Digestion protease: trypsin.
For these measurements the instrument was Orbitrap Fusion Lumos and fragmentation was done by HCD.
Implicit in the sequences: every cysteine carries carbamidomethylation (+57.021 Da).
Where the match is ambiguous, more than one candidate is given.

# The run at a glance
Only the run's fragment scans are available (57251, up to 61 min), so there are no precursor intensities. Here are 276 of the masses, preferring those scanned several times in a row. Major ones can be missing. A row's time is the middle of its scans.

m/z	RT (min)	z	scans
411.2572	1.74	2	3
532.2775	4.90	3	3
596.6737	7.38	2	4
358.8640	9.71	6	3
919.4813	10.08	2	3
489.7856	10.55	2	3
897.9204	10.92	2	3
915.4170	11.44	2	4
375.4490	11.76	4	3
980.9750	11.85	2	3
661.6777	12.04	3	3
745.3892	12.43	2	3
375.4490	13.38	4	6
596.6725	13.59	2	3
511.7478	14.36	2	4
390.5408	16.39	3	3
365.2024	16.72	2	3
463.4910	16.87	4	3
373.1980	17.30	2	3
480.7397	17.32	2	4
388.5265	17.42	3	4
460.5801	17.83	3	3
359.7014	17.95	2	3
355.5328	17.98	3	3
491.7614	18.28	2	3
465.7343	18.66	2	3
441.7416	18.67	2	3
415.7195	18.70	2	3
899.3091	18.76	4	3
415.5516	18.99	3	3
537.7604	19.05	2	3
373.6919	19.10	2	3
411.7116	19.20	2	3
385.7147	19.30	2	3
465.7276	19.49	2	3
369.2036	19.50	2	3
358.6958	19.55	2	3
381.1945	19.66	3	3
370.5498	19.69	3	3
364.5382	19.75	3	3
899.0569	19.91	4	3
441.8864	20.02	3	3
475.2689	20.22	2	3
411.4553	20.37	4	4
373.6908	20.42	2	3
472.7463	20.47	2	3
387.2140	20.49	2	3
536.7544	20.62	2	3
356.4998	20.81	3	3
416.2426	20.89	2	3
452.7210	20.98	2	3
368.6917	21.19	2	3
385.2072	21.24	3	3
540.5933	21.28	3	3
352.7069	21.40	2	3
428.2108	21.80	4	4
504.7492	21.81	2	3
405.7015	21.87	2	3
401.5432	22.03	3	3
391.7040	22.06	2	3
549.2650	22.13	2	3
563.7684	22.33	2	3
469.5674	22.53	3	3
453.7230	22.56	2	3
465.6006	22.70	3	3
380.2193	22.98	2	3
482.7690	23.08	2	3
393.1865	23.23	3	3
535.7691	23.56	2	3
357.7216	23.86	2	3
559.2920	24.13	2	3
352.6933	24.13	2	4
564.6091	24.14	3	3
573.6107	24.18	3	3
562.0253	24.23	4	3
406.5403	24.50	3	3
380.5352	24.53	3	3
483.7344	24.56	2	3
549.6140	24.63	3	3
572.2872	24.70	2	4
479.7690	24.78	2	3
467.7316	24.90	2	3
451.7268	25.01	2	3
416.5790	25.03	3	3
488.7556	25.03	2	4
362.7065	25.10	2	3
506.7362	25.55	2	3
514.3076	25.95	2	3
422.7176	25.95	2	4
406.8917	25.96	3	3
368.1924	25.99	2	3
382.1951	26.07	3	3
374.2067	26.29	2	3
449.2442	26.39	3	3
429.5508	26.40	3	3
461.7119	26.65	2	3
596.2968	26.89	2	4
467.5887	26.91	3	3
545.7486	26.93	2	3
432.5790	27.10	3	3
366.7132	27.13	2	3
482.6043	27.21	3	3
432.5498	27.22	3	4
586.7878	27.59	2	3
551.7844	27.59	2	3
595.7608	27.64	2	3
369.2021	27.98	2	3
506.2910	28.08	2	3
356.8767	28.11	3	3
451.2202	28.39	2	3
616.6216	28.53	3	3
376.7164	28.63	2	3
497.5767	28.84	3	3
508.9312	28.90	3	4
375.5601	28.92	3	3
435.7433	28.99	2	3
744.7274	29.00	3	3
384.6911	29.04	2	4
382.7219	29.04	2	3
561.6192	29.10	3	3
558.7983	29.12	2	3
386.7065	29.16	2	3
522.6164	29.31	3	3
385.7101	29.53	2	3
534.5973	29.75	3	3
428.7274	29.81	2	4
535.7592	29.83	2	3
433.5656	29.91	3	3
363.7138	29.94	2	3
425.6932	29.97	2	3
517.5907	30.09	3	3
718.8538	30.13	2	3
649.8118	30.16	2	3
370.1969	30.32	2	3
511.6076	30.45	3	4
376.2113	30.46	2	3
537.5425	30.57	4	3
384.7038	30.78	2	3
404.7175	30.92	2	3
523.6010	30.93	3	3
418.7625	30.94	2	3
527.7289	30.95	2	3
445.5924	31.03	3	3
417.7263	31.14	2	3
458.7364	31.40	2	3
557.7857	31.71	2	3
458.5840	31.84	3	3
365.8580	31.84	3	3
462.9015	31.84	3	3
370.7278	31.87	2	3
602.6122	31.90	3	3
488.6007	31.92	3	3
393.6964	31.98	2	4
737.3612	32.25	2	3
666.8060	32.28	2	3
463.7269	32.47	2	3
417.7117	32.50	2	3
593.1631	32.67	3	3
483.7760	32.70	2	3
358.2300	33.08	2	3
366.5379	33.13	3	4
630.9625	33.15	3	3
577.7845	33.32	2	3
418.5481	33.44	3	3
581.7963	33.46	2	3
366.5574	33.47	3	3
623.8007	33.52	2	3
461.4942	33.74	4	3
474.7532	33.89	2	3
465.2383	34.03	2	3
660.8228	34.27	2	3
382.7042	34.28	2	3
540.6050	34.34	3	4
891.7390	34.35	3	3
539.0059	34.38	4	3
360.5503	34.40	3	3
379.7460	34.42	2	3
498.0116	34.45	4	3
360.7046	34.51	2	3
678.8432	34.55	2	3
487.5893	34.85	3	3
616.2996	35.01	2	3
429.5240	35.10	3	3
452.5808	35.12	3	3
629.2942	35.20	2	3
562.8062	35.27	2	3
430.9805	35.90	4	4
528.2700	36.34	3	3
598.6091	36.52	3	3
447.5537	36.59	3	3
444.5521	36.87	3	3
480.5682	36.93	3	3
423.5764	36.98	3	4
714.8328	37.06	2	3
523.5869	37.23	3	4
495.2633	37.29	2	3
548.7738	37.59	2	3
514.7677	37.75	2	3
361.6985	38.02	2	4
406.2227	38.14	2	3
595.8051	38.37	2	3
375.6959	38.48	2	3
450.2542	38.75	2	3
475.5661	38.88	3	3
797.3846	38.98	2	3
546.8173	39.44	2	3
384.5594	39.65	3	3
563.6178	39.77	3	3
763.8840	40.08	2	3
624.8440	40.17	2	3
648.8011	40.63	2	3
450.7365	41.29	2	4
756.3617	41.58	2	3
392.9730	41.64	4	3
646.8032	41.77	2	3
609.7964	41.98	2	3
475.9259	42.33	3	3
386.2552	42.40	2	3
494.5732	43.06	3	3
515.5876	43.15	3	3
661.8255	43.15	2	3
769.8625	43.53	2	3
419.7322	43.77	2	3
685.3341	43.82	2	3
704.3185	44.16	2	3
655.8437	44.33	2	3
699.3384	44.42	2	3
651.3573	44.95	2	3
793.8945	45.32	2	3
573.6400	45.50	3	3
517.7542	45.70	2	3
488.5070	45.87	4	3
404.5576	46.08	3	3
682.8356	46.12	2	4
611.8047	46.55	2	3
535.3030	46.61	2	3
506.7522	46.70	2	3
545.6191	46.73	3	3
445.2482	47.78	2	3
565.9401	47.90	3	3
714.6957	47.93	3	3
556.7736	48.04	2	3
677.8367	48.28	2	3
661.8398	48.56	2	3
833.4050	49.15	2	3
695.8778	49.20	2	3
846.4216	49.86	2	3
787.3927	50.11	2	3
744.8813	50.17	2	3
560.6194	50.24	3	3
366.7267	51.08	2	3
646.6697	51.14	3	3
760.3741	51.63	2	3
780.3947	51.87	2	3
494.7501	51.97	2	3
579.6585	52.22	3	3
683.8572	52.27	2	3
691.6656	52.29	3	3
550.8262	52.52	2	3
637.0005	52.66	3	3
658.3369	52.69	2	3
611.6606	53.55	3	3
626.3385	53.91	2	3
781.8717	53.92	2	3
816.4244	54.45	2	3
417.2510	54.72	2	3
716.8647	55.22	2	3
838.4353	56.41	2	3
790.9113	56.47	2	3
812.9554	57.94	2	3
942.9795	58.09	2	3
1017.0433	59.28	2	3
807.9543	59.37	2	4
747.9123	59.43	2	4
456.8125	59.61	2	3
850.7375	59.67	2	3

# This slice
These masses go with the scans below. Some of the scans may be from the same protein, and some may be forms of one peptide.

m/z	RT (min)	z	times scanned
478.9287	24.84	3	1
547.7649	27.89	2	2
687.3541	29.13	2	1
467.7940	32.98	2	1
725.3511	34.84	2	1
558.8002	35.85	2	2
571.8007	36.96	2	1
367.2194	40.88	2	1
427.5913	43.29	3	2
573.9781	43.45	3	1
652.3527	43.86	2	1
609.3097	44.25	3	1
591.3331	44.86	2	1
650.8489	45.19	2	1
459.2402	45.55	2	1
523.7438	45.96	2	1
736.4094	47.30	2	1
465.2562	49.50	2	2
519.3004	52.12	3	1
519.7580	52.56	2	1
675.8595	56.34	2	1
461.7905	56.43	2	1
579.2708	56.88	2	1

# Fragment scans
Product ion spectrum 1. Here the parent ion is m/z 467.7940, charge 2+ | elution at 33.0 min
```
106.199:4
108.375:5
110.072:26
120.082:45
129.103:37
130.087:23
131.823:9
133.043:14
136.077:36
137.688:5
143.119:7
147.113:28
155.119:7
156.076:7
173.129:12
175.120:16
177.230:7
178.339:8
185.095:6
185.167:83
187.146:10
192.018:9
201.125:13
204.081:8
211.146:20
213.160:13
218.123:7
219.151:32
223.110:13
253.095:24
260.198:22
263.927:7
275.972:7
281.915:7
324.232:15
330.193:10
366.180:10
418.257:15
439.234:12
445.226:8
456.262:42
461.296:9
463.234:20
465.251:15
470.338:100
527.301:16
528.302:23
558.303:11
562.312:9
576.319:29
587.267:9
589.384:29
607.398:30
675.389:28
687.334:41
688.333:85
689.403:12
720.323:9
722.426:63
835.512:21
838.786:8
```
Peak annotations: 147.113: y_1 +K; 260.198: y_2 +I; 470.338: y_4 +PL; 607.398: y_5 +H; 722.426: y_6 +D; 835.512: y_7 +I; 418.257: y_7²⁺; 213.160: b_2 +VI; 465.251: b_4 +DH; 675.389: b_6 +PL; 129.103: y_1-H2O; 130.087: y_1-NH3; 185.167: a_2; 324.232: internal PLI; 366.180: internal IDH; 463.234: internal IDHP; 110.072: immonium H
Suggested sequence: VIDHPLIK
Reliability: high
Other possibilities: n/a

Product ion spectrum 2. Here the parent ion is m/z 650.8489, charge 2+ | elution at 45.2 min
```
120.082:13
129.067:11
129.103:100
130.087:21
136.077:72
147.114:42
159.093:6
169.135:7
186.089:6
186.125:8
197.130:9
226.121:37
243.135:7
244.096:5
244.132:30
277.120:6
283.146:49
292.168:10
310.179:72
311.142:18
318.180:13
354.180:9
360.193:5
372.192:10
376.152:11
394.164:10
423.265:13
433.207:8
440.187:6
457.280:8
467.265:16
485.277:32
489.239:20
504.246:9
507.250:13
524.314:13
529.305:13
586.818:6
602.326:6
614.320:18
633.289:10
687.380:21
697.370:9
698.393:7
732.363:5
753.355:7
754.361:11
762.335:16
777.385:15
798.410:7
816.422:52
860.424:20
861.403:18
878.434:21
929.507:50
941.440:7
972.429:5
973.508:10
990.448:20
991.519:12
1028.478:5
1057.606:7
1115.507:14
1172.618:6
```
Peak annotations: 147.114: y_1 +K; 310.179: y_2 +Y; 423.265: y_3 +I; 524.314: y_4 +T; 687.380: y_5 +Y; 816.422: y_6 +E; 929.507: y_7 +I; 1057.606: y_8 +K; 529.305: y_8²⁺; 586.818: y_9²⁺ +D; 129.067: b_2 +GA; 244.096: b_3 +D; 372.192: b_4 +K; 485.277: b_5 +I; 614.320: b_6 +E; 777.385: b_7 +Y; 878.434: b_8 +T; 991.519: b_9 +I; 129.103: y_1-H2O; 130.087: y_1-NH3; 292.168: y_2-H2O; 798.410: y_6-H2O; 354.180: b_4-H2O; 467.265: b_5-H2O; 860.424: b_8-H2O; 861.403: b_8-NH3; 973.508: b_9-H2O; 457.280: a_5; 243.135: internal IE; 244.132: internal DK; 376.152: internal EYT-H2O; 394.164: internal EYT; 507.250: internal IEYT; 136.077: immonium Y
Suggested sequence: GADKIEYTIYK
Reliability: high
Other possibilities: n/a
Probable second peptide in the scan: YFEVEEADGNK (2+, m/z 650.80): 311.142: b_2; 318.180: y_3; 433.207: y_4; 440.187: b_3; 504.246: y_5; 633.289: y_6; 762.335: y_7; 990.448: y_9

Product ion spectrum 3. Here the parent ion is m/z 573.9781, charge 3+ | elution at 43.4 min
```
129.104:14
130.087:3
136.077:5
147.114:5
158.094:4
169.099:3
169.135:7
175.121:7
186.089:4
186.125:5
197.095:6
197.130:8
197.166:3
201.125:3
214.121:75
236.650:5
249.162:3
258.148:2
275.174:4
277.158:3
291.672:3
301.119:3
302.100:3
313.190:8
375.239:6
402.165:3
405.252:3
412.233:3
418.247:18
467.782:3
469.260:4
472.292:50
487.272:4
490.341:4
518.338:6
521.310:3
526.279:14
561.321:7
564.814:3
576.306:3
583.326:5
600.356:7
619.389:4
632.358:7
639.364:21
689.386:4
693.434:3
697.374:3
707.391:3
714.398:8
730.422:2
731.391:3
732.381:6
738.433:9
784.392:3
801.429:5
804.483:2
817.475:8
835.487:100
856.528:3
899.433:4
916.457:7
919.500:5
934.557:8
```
Peak annotations: 175.121: y_1 +R; 375.239: y_3 +SL; 472.292: y_4 +P; 236.650: y_4²⁺; 600.356: y_5 +Q; 714.398: y_6 +N; 801.429: y_7 +S; 916.457: y_8 +D; 405.252: b_3 +KIY; 518.338: b_4 +I; 619.389: b_5 +T; 919.500: b_8 +GQD; 158.094: y_1-NH3; 583.326: y_5-NH3; 291.672: y_5-H2O²⁺; 697.374: y_6-NH3; 899.433: y_8-NH3; 490.341: a_4; 301.119: internal GQD; 402.165: internal TGQD; 136.077: immonium Y
Suggested sequence: KIYITGQDSNQPSLR
Reliability: high
Other possibilities: n/a

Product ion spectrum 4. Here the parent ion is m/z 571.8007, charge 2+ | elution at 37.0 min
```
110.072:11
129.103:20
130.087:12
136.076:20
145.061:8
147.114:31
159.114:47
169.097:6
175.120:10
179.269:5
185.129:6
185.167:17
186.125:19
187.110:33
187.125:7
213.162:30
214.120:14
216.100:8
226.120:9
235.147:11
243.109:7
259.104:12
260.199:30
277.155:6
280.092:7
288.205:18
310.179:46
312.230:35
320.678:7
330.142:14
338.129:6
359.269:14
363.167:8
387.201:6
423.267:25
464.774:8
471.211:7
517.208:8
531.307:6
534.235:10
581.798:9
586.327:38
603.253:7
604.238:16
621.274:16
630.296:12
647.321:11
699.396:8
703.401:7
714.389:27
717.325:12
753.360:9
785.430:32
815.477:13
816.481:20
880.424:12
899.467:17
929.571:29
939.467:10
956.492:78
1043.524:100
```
Peak annotations: 147.114: y_1 +K; 310.179: y_2 +Y; 423.267: y_3 +I; 586.327: y_4 +Y; 714.389: y_5 +Q; 785.430: y_6 +A; 899.467: y_7 +N; 956.492: y_8 +G; 1043.524: y_9 +S; 187.110: b_2 +VS; 129.103: y_1-H2O; 130.087: y_1-NH3; 939.467: y_8-NH3; 169.097: b_2-H2O; 226.120: b_3-H2O; 159.114: a_2; 145.061: internal SG; 243.109: internal GNA; 259.104: internal SGN; 330.142: internal SGNA; 363.167: internal AQY; 136.076: immonium Y
Suggested sequence: VSGNAQYIYK
Reliability: high
Other possibilities: n/a

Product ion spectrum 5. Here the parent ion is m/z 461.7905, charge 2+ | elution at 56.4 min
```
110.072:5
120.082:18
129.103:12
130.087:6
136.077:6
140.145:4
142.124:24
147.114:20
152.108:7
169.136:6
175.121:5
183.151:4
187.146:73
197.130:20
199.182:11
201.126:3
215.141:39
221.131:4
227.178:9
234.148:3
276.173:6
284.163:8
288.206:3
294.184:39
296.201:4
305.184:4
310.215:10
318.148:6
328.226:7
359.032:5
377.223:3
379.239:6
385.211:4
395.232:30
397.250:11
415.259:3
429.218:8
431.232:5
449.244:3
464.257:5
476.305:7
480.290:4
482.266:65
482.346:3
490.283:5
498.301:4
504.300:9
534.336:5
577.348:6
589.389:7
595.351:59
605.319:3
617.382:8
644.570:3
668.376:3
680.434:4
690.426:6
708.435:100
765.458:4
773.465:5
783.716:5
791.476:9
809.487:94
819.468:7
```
Peak annotations: 147.114: y_1 +K; 294.184: y_2 +F; 395.232: y_3 +T; 482.266: y_4 +S; 595.351: y_5 +L; 708.435: y_6 +L; 809.487: y_7 +T; 215.141: b_2 +IT; 328.226: b_3 +L; 129.103: y_1-H2O; 130.087: y_1-NH3; 276.173: y_2-H2O; 377.223: y_3-H2O; 464.257: y_4-H2O; 690.426: y_6-H2O; 791.476: y_7-H2O; 197.130: b_2-H2O; 310.215: b_3-H2O; 187.146: a_2; 199.182: internal LL-CO; 201.126: internal LS; 227.178: internal LL; 415.259: internal TLLS; 449.244: internal LSTF; 120.082: immonium F
Suggested sequence: ITLLSTFK
Reliability: high
Other possibilities: n/a

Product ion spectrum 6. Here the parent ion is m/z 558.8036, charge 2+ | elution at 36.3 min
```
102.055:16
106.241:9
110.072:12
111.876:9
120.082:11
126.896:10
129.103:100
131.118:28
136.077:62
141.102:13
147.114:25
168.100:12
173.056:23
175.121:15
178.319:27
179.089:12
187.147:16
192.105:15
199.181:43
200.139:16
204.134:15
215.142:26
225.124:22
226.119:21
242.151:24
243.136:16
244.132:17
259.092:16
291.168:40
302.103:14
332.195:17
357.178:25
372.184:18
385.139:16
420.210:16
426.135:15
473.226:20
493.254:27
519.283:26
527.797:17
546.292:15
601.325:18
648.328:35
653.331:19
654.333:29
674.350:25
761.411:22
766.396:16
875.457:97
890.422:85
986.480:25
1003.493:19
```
Peak annotations: 147.114: y_1 +K; 204.134: y_2 +G; 291.168: y_3 +S; 420.210: y_4 +E; 519.283: y_5 +V; 648.328: y_6 +Q(deam); 761.411: y_7 +I; 875.457: y_8 +N; 1003.493: y_9 +Q; 242.151: b_2 +IQ; 129.103: y_1-H2O; 986.480: y_9-NH3; 493.254: y_9-H2O²⁺; 225.124: b_2-NH3; 357.178: internal NIQ(deam); 102.055: immonium E
Suggested sequence: IQNIQ(deam)VESGK
Reliability: fairly high
Other possibilities: n/a

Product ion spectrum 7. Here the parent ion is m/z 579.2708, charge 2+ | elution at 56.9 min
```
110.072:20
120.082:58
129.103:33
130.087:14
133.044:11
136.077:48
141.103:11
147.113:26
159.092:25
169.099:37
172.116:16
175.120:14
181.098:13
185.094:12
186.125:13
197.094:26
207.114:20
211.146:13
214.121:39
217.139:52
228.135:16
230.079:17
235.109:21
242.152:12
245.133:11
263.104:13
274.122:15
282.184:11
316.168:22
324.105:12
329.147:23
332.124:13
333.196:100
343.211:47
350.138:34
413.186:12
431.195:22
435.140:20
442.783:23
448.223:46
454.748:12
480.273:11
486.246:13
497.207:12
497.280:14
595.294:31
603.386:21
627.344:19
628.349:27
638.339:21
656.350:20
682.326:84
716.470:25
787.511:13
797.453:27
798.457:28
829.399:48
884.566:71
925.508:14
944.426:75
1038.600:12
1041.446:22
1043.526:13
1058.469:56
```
Peak annotations: 147.113: y_1 +K; 333.196: y_2 +W; 448.223: y_3 +D; 595.294: y_4 +F; 682.326: y_5 +S; 829.399: y_6 +F; 944.426: y_7 +D; 1058.469: y_8 +N; 214.121: b_2 +VN; 329.147: b_3 +D; 129.103: y_1-H2O; 130.087: y_1-NH3; 316.168: y_2-NH3; 431.195: y_3-NH3; 1041.446: y_8-NH3; 197.094: b_2-NH3; 186.125: a_2; 207.114: internal FS-CO; 230.079: internal ND; 235.109: internal FS; 263.104: internal DF; 350.138: internal DFS; 497.207: internal DFSF; 120.082: immonium F; 159.092: immonium W
Suggested sequence: VNDFSFDWK
Reliability: high
Other possibilities: n/a

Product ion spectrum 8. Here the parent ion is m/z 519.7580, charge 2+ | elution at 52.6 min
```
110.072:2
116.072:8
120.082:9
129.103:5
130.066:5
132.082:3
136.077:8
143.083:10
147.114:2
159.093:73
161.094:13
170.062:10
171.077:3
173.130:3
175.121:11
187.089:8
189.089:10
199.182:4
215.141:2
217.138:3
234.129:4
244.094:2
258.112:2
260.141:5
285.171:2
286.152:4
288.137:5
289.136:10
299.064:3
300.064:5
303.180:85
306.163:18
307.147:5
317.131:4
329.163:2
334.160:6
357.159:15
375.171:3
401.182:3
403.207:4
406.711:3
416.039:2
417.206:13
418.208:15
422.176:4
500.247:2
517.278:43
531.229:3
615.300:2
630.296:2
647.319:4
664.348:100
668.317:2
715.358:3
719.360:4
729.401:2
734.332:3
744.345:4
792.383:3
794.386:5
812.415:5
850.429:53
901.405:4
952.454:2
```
Peak annotations: 175.121: y_1 +R; 303.180: y_2 +Q; 418.208: y_3 +D; 517.278: y_4 +V; 664.348: y_5 +F; 850.429: y_6 +W; 189.089: b_2 +ST; 375.171: b_3 +W; 285.171: y_2-H2O; 286.152: y_2-NH3; 401.182: y_3-NH3; 500.247: y_4-NH3; 647.319: y_5-NH3; 417.206: y_6-NH3²⁺; 171.077: b_2-H2O; 357.159: b_3-H2O; 161.094: a_2; 244.094: internal DQ; 260.141: internal TW-CO; 288.137: internal TW; 306.163: internal WF-CO; 334.160: internal WF; 120.082: immonium F; 159.093: immonium W
Suggested sequence: STWFVDQR
Reliability: high
Other possibilities: n/a

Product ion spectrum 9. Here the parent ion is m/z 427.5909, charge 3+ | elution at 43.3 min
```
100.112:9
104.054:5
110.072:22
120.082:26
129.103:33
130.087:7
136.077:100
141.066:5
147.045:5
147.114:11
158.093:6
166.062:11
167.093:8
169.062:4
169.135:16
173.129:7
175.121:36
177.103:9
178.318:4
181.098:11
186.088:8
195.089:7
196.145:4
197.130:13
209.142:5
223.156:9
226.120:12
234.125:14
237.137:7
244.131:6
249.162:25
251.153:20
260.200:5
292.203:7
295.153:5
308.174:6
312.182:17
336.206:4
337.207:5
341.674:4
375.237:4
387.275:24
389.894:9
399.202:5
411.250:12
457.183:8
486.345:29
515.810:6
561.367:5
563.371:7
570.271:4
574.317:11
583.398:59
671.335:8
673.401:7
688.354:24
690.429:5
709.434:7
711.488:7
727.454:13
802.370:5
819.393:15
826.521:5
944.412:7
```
Peak annotations: 175.121: y_1 +R; 387.275: y_3 +IV; 486.345: y_4 +V; 583.398: y_5 +P; 292.203: y_5²⁺; 711.488: y_6 +K; 826.521: y_7 +D; 515.810: y_9²⁺ +GF; 389.894: y_10³⁺ +H; 251.153: b_2 +LH; 308.174: b_3 +G; 570.271: b_5 +FD; 158.093: y_1-NH3; 223.156: a_2; 110.072: immonium H; 120.082: immonium F
Suggested sequence: LHGFDKPVIVR
Reliability: high
Other possibilities: n/a

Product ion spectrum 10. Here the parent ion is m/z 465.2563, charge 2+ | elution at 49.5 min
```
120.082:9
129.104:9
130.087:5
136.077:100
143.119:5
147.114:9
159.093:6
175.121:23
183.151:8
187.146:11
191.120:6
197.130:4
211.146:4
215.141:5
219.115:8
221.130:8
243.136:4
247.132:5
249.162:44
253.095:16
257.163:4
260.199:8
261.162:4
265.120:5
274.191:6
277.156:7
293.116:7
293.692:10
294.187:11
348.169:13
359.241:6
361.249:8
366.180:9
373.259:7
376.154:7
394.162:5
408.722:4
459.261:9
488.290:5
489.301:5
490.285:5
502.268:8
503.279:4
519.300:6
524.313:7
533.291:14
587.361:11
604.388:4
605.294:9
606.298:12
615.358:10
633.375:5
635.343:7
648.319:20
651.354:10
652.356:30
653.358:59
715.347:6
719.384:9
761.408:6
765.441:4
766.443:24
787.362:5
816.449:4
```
Peak annotations: 147.114: y_1 +K; 260.199: y_2 +L; 361.249: y_3 +T; 524.313: y_4 +Y; 653.358: y_5 +E; 766.443: y_6 +L; 277.156: b_2 +YL; 129.104: y_1-H2O; 130.087: y_1-NH3; 635.343: y_5-H2O; 249.162: a_2; 376.154: internal EYT-H2O; 394.162: internal EYT; 136.077: immonium Y
Suggested sequence: YLEYTLK
Reliability: high
Other possibilities: n/a

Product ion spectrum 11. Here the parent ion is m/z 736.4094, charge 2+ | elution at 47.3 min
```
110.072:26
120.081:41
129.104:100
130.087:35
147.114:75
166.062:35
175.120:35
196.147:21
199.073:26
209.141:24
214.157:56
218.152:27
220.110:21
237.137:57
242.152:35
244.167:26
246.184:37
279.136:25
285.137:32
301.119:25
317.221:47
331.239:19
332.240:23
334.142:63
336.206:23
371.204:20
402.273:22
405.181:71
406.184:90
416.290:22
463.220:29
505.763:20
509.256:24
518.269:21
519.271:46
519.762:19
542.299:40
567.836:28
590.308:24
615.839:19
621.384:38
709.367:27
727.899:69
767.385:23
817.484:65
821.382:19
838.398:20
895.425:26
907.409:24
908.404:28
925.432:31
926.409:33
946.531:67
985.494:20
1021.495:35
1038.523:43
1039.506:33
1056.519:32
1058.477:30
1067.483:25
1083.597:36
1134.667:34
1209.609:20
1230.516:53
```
Peak annotations: 147.114: y_1 +K; 246.184: y_2 +V; 317.221: y_3 +A; 416.290: y_4 +V; 817.484: y_9; 946.531: y_10 +E; 1083.597: y_11 +H; 542.299: y_11²⁺; 615.839: y_12²⁺ +F; 242.152: b_2 +QI; 1056.519: b_10; 129.104: y_1-H2O; 130.087: y_1-NH3; 509.256: b_4-NH3; 838.398: b_8-H2O; 925.432: b_9-H2O; 926.409: b_9-NH3; 463.220: b_9-H2O²⁺; 1038.523: b_10-H2O; 1039.506: b_10-NH3; 519.762: b_10-H2O²⁺; 1209.609: b_12-NH3; 214.157: a_2; 727.899: parent-NH3²⁺; 110.072: immonium H; 120.081: immonium F
Suggested sequence: QIFHEGGSSIVAVK
Reliability: high
Other possibilities: n/a

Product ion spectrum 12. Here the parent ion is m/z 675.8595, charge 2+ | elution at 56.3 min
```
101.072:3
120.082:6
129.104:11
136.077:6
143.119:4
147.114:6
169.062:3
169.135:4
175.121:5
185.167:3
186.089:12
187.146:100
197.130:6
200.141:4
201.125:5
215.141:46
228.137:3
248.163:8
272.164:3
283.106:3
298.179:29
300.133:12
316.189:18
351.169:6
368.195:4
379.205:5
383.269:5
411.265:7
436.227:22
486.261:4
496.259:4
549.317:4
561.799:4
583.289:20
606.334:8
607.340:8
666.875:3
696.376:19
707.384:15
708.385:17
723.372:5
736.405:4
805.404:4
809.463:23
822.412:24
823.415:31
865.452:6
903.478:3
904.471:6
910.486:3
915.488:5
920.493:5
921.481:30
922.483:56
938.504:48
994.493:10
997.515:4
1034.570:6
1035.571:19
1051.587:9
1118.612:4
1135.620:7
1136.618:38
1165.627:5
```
Peak annotations: 175.121: y_1 +R; 496.259: y_4 +SSF; 583.289: y_5 +S; 696.376: y_6 +I; 809.463: y_7 +L; 938.504: y_8 +E; 1051.587: y_9 +I; 1165.627: y_10 +N; 186.089: b_2 +AN; 300.133: b_3 +N; 920.493: y_8-H2O; 921.481: y_8-NH3; 1034.570: y_9-NH3; 169.062: b_2-NH3; 283.106: b_3-NH3; 120.082: immonium F
Suggested sequence: ANNIELISSSFR
Reliability: high
Other possibilities: n/a
Probable second peptide in the scan: TLTIVDTGIGMTK (2+, m/z 675.38): 147.114: y_1; 215.141: b_2; 248.163: y_2; 316.189: b_3; 379.205: y_3; 436.227: y_4; 606.334: y_6; 707.384: y_7; 822.412: y_8; 1135.620: y_11

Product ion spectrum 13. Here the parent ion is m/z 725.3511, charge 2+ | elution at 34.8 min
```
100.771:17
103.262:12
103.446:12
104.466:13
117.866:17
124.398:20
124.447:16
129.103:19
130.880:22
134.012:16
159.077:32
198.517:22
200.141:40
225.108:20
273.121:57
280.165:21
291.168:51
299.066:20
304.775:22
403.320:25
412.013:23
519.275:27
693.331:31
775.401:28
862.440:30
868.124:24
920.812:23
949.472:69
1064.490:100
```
Peak annotations: 291.168: y_3 +SGK; 519.275: y_5 +DI; 775.401: y_8 +GAQ; 862.440: y_9 +S; 949.472: y_10 +S; 1064.490: y_11 +D; 159.077: b_2 +SA; 273.121: b_3 +N; 129.103: y_1-H2O
Suggested sequence: SANIDSSGAQDISGK
Reliability: high
Other possibilities: n/a

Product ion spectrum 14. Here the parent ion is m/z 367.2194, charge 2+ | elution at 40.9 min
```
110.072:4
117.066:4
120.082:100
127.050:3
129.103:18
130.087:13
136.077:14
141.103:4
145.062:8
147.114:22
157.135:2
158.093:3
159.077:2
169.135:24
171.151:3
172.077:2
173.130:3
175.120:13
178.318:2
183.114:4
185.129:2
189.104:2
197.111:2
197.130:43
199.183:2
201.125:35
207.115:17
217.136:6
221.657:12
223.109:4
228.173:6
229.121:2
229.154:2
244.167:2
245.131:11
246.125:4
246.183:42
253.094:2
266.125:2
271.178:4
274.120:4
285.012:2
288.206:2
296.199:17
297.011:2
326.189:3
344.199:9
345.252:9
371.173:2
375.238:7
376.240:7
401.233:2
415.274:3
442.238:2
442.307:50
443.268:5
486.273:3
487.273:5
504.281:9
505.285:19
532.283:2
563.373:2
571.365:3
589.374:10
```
Peak annotations: 147.114: y_1 +K; 246.183: y_2 +V; 345.252: y_3 +V; 442.307: y_4 +P; 221.657: y_4²⁺; 589.374: y_5 +F; 145.062: b_2 +GS; 129.103: y_1-H2O; 130.087: y_1-NH3; 228.173: y_2-H2O; 229.154: y_2-NH3; 127.050: b_2-H2O; 274.120: b_3-H2O; 371.173: b_4-H2O; 117.066: a_2; 169.135: internal PV-CO; 197.130: internal PV; 217.136: internal FP-CO; 245.131: internal FP; 296.199: internal PVV; 344.199: internal FPV; 443.268: internal FPVV; 120.082: immonium F
Suggested sequence: GSFPVVK
Reliability: fairly high
Other possibilities: n/a

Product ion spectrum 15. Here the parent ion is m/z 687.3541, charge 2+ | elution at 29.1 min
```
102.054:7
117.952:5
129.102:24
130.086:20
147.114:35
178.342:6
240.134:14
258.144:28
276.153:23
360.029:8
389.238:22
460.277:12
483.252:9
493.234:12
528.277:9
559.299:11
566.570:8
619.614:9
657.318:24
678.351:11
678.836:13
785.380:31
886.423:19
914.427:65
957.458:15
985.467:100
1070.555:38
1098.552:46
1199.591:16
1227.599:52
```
Peak annotations: 147.114: y_1 +K; 276.153: y_2 +E; 389.238: y_3 +L; 460.277: y_4 +A; 528.277: b_4; 657.318: b_5 +E; 785.380: b_6 +Q; 914.427: b_7 +E; 985.467: b_8 +A; 493.234: b_8²⁺; 1098.552: b_9 +L; 1227.599: b_10 +E; 129.102: y_1-H2O; 130.086: y_1-NH3; 258.144: y_2-H2O; 957.458: y_8-H2O; 1199.591: y_10-H2O; 886.423: a_7; 1070.555: a_9; 678.351: parent-H2O²⁺; 678.836: parent-NH3²⁺; 102.054: immonium E
Suggested sequence: RLEEEQEALEK
Reliability: high
Other possibilities: n/a

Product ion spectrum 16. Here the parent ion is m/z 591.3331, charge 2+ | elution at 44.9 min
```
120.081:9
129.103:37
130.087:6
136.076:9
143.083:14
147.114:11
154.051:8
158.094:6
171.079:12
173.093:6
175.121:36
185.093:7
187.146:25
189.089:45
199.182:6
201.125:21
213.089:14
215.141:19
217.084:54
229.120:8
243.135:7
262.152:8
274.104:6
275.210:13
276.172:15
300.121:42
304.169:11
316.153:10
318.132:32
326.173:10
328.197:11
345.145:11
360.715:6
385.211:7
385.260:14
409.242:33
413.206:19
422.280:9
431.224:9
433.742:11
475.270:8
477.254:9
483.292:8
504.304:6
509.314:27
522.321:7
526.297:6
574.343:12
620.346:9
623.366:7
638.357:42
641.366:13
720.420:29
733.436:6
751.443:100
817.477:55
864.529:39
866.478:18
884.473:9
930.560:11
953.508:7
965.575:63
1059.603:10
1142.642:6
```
Peak annotations: 147.114: y_1 +K; 275.210: y_2 +K; 422.280: y_3 +F; 509.314: y_4 +S; 638.357: y_5 +E; 751.443: y_6 +I; 864.529: y_7 +I; 965.575: y_8 +T; 483.292: y_8²⁺; 217.084: b_2 +SE; 318.132: b_3 +T; 129.103: y_1-H2O; 130.087: y_1-NH3; 620.346: y_5-H2O; 733.436: y_6-H2O; 300.121: b_3-H2O; 413.206: b_4-H2O; 526.297: b_5-H2O; 189.089: a_2; 187.146: internal TI-CO; 215.141: internal TI; 243.135: internal IE; 276.172: internal FK; 120.081: immonium F
Suggested sequence: SETIIESFKK
Reliability: high
Other possibilities: n/a

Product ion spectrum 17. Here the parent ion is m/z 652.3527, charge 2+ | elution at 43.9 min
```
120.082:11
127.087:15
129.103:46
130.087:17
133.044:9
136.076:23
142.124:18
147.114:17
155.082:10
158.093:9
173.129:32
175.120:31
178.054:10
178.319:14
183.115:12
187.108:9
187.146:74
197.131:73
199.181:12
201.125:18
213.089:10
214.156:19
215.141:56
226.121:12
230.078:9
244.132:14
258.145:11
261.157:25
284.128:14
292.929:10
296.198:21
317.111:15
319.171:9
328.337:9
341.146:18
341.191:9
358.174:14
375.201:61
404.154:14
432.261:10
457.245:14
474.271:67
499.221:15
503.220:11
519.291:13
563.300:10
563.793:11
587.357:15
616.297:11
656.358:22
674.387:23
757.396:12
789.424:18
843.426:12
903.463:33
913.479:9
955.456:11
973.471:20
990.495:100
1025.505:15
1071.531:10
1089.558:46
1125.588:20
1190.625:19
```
Peak annotations: 147.114: y_1 +K; 261.157: y_2 +N; 375.201: y_3 +N; 474.271: y_4 +V; 587.357: y_5 +I; 674.387: y_6 +S; 789.424: y_7 +D; 903.463: y_8 +N; 990.495: y_9 +S; 1089.558: y_10 +V; 1190.625: y_11 +T; 215.141: b_2 +LT; 129.103: y_1-H2O; 130.087: y_1-NH3; 244.132: y_2-NH3; 358.174: y_3-NH3; 457.245: y_4-NH3; 973.471: y_9-NH3; 197.131: b_2-H2O; 296.198: b_3-H2O; 187.146: a_2; 173.129: internal TV-CO; 183.115: internal TV-H2O; 187.108: internal VS; 201.125: internal TV; 230.078: internal ND; 317.111: internal SND
Suggested sequence: LTVSNDSIVNNK
Reliability: high
Other possibilities: n/a

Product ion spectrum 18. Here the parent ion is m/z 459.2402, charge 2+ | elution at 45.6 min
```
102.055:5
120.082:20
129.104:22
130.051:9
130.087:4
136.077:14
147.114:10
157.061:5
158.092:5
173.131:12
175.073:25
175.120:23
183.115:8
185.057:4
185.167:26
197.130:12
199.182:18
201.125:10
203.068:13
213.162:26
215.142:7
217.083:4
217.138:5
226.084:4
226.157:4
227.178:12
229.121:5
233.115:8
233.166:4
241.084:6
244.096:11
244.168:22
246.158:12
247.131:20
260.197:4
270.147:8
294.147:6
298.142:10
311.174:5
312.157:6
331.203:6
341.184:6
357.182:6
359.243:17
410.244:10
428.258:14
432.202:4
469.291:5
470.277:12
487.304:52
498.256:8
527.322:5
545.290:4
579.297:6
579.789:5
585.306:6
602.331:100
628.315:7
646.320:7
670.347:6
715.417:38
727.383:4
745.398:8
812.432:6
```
Peak annotations: 175.120: y_1 +R; 246.158: y_2 +A; 359.243: y_3 +L; 487.304: y_4 +Q; 602.331: y_5 +D; 715.417: y_6 +L; 203.068: b_2 +DS; 158.092: y_1-NH3; 469.291: y_4-H2O; 470.277: y_4-NH3; 585.306: y_5-NH3; 185.057: b_2-H2O; 298.142: b_3-H2O; 175.073: a_2; 173.131: internal SL-CO; 183.115: internal SL-H2O; 201.125: internal SL; 229.121: internal LD; 244.096: internal DQ; 357.182: internal LDQ
Suggested sequence: DSLDQLAR
Reliability: high
Other possibilities: n/a

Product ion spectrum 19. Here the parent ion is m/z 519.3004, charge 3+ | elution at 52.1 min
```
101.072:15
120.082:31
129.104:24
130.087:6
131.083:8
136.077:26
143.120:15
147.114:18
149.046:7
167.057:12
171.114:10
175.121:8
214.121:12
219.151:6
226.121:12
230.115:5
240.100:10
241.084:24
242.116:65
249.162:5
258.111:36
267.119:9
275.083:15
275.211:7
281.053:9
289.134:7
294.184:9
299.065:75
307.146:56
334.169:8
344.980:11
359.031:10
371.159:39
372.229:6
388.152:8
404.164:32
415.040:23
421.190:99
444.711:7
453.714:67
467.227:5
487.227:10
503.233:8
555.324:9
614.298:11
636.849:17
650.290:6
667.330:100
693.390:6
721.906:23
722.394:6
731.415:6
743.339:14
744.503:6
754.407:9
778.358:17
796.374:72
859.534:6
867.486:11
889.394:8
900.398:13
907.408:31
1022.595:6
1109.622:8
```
Peak annotations: 147.114: y_1 +K; 275.211: y_2 +K; 744.503: y_6; 859.534: y_7 +D; 1022.595: y_8 +Y; 1109.622: y_9 +S; 555.324: y_9²⁺; 636.849: y_10²⁺ +Y; 693.390: y_11²⁺ +L; 721.906: y_12²⁺ +G; 171.114: b_2 +IG; 129.104: y_1-H2O; 130.087: y_1-NH3; 143.120: a_2; 136.077: immonium Y
Suggested sequence: IGLYSYDKDLLKK
Reliability: fairly high
Other possibilities: n/a

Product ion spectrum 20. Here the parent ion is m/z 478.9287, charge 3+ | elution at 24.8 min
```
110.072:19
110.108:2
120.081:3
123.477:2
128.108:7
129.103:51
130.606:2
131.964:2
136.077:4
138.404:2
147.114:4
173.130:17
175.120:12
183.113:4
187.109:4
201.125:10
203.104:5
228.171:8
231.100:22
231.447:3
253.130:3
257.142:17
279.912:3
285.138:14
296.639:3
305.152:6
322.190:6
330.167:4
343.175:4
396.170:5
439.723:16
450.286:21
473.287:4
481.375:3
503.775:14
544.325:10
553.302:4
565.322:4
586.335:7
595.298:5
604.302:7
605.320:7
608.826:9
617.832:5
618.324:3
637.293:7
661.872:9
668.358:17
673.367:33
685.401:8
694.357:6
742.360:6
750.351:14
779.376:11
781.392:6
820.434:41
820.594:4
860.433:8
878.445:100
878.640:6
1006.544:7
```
Peak annotations: 147.114: y_1 +K; 450.286: y_3 +FR; 565.322: y_4 +D; 694.357: y_5 +E; 781.392: y_6 +S; 878.445: y_7 +P; 439.723: y_7²⁺; 1006.544: y_8 +K; 503.775: y_8²⁺; 553.302: y_9²⁺ +V; 617.832: y_10²⁺ +E; 668.358: y_11²⁺ +T; 201.125: b_2 +VT; 330.167: b_3 +E; 129.103: y_1-H2O; 860.433: y_7-H2O; 608.826: y_10-H2O²⁺; 183.113: b_2-H2O; 173.130: a_2; 120.081: immonium F
Suggested sequence: VTEVKPSEDFRK
Reliability: high
Other possibilities: n/a

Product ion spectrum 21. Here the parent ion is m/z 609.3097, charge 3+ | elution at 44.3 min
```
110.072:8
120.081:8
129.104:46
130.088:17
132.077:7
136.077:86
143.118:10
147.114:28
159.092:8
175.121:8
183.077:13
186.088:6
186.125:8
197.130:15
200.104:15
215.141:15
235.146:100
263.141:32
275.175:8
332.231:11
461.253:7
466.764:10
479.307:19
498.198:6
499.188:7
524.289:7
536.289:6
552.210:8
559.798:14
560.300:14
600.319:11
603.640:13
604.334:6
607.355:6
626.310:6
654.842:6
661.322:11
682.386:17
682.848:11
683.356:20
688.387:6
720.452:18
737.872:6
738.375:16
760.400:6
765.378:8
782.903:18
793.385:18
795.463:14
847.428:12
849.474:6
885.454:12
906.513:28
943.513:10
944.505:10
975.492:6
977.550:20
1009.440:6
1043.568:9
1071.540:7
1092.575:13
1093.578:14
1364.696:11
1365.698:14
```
Peak annotations: 147.114: y_1 +K; 332.231: y_3 +GK; 479.307: y_4 +F; 607.355: y_5 +Q; 720.452: y_6 +L; 849.474: y_7 +E; 906.513: y_8 +G; 977.550: y_9 +A; 1092.575: y_10 +D; 1364.696: y_14; 682.848: y_14²⁺; 263.141: b_2 +YV; 129.104: y_1-H2O; 130.088: y_1-NH3; 737.872: y_15-H2O²⁺; 738.375: y_15-NH3²⁺; 235.146: a_2; 603.640: parent-NH3³⁺; 186.088: internal QG; 186.125: internal GK; 200.104: internal AQ; 461.253: internal QFGK; 120.081: immonium F; 136.077: immonium Y; 1093.578: y_10 M+1; 1365.698: y_14 M+1
Suggested sequence: YVAQGGGTDAGELQFGKK
Reliability: fairly high
Other possibilities: n/a

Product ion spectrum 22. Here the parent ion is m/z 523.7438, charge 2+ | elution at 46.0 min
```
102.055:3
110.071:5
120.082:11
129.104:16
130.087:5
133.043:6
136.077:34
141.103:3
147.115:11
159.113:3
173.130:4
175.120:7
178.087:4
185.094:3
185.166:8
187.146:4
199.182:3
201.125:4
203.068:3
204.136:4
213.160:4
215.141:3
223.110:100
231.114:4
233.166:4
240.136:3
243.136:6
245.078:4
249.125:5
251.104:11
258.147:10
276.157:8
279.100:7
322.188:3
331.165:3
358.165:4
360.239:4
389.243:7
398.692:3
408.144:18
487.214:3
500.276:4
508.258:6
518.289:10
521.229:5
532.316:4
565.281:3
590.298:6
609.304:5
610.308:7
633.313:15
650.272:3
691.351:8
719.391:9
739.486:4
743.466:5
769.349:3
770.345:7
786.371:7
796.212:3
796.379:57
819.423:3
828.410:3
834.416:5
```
Peak annotations: 147.115: y_1 +K; 276.157: y_2 +Q(deam); 389.243: y_3 +L; 518.289: y_4 +E; 633.313: y_5 +D; 796.379: y_6 +Y; 398.692: y_6²⁺; 251.104: b_2 +SY; 129.104: y_1-H2O; 130.087: y_1-NH3; 258.147: y_2-H2O; 500.276: y_4-H2O; 223.110: a_2; 215.141: internal EL-CO; 243.136: internal EL; 245.078: internal DE; 279.100: internal YD; 358.165: internal DEL; 408.144: internal YDE; 521.229: internal YDEL; 102.055: immonium E; 136.077: immonium Y
Suggested sequence: SYYDELQ(deam)K
Reliability: high
Other possibilities: n/a

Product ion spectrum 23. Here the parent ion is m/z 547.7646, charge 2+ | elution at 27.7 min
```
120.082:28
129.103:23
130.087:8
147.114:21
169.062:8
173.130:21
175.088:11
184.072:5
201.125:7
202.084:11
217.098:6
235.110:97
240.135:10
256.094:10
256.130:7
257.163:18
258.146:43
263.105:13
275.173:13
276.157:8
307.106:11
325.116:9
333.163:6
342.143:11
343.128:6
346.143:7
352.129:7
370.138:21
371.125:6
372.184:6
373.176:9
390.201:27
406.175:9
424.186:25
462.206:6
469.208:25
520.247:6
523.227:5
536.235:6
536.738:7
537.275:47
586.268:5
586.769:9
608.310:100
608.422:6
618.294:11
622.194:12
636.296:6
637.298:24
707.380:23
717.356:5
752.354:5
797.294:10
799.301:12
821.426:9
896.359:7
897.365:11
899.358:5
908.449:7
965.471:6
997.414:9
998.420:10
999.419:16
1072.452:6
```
Peak annotations: 147.114: y_1 +K; 276.157: y_2 +E; 390.201: y_3 +N; 537.275: y_4 +F; 608.310: y_5 +A; 707.380: y_6 +V; 821.426: y_7 +N; 908.449: y_8 +S; 965.471: y_9 +G; 129.103: y_1-H2O; 130.087: y_1-NH3; 258.146: y_2-H2O; 372.184: y_3-H2O; 373.176: y_3-NH3; 520.247: y_4-NH3; 169.062: b_2-H2O; 256.094: b_3-H2O; 370.138: b_4-H2O; 371.125: b_4-NH3; 469.208: b_5-H2O; 184.072: internal SN-H2O; 202.084: internal SN; 462.206: internal AFNE; 120.082: immonium F
Suggested sequence: EGSNVAFNEK
Reliability: high
Other possibilities: n/a

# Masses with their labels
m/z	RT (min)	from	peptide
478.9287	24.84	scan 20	VTEVKPSEDFRK
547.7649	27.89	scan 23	EGSNVAFNEK
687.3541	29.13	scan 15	RLEEEQEALEK
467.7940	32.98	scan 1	VIDHPLIK
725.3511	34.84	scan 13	SANIDSSGAQDISGK
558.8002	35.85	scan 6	IQNIQ(deam)VESGK
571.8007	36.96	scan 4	VSGNAQYIYK
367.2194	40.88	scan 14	GSFPVVK
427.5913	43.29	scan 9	LHGFDKPVIVR
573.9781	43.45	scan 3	KIYITGQDSNQPSLR
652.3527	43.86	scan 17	LTVSNDSIVNNK
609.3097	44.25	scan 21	YVAQGGGTDAGELQFGKK
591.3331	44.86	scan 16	SETIIESFKK
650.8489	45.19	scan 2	GADKIEYTIYK
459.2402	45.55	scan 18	DSLDQLAR
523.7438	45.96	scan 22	SYYDELQ(deam)K
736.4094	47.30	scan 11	QIFHEGGSSIVAVK
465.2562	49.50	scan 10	YLEYTLK
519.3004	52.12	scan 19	IGLYSYDKDLLKK
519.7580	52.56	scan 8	STWFVDQR
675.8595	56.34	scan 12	ANNIELISSSFR
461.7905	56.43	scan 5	ITLLSTFK
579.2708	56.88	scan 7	VNDFSFDWK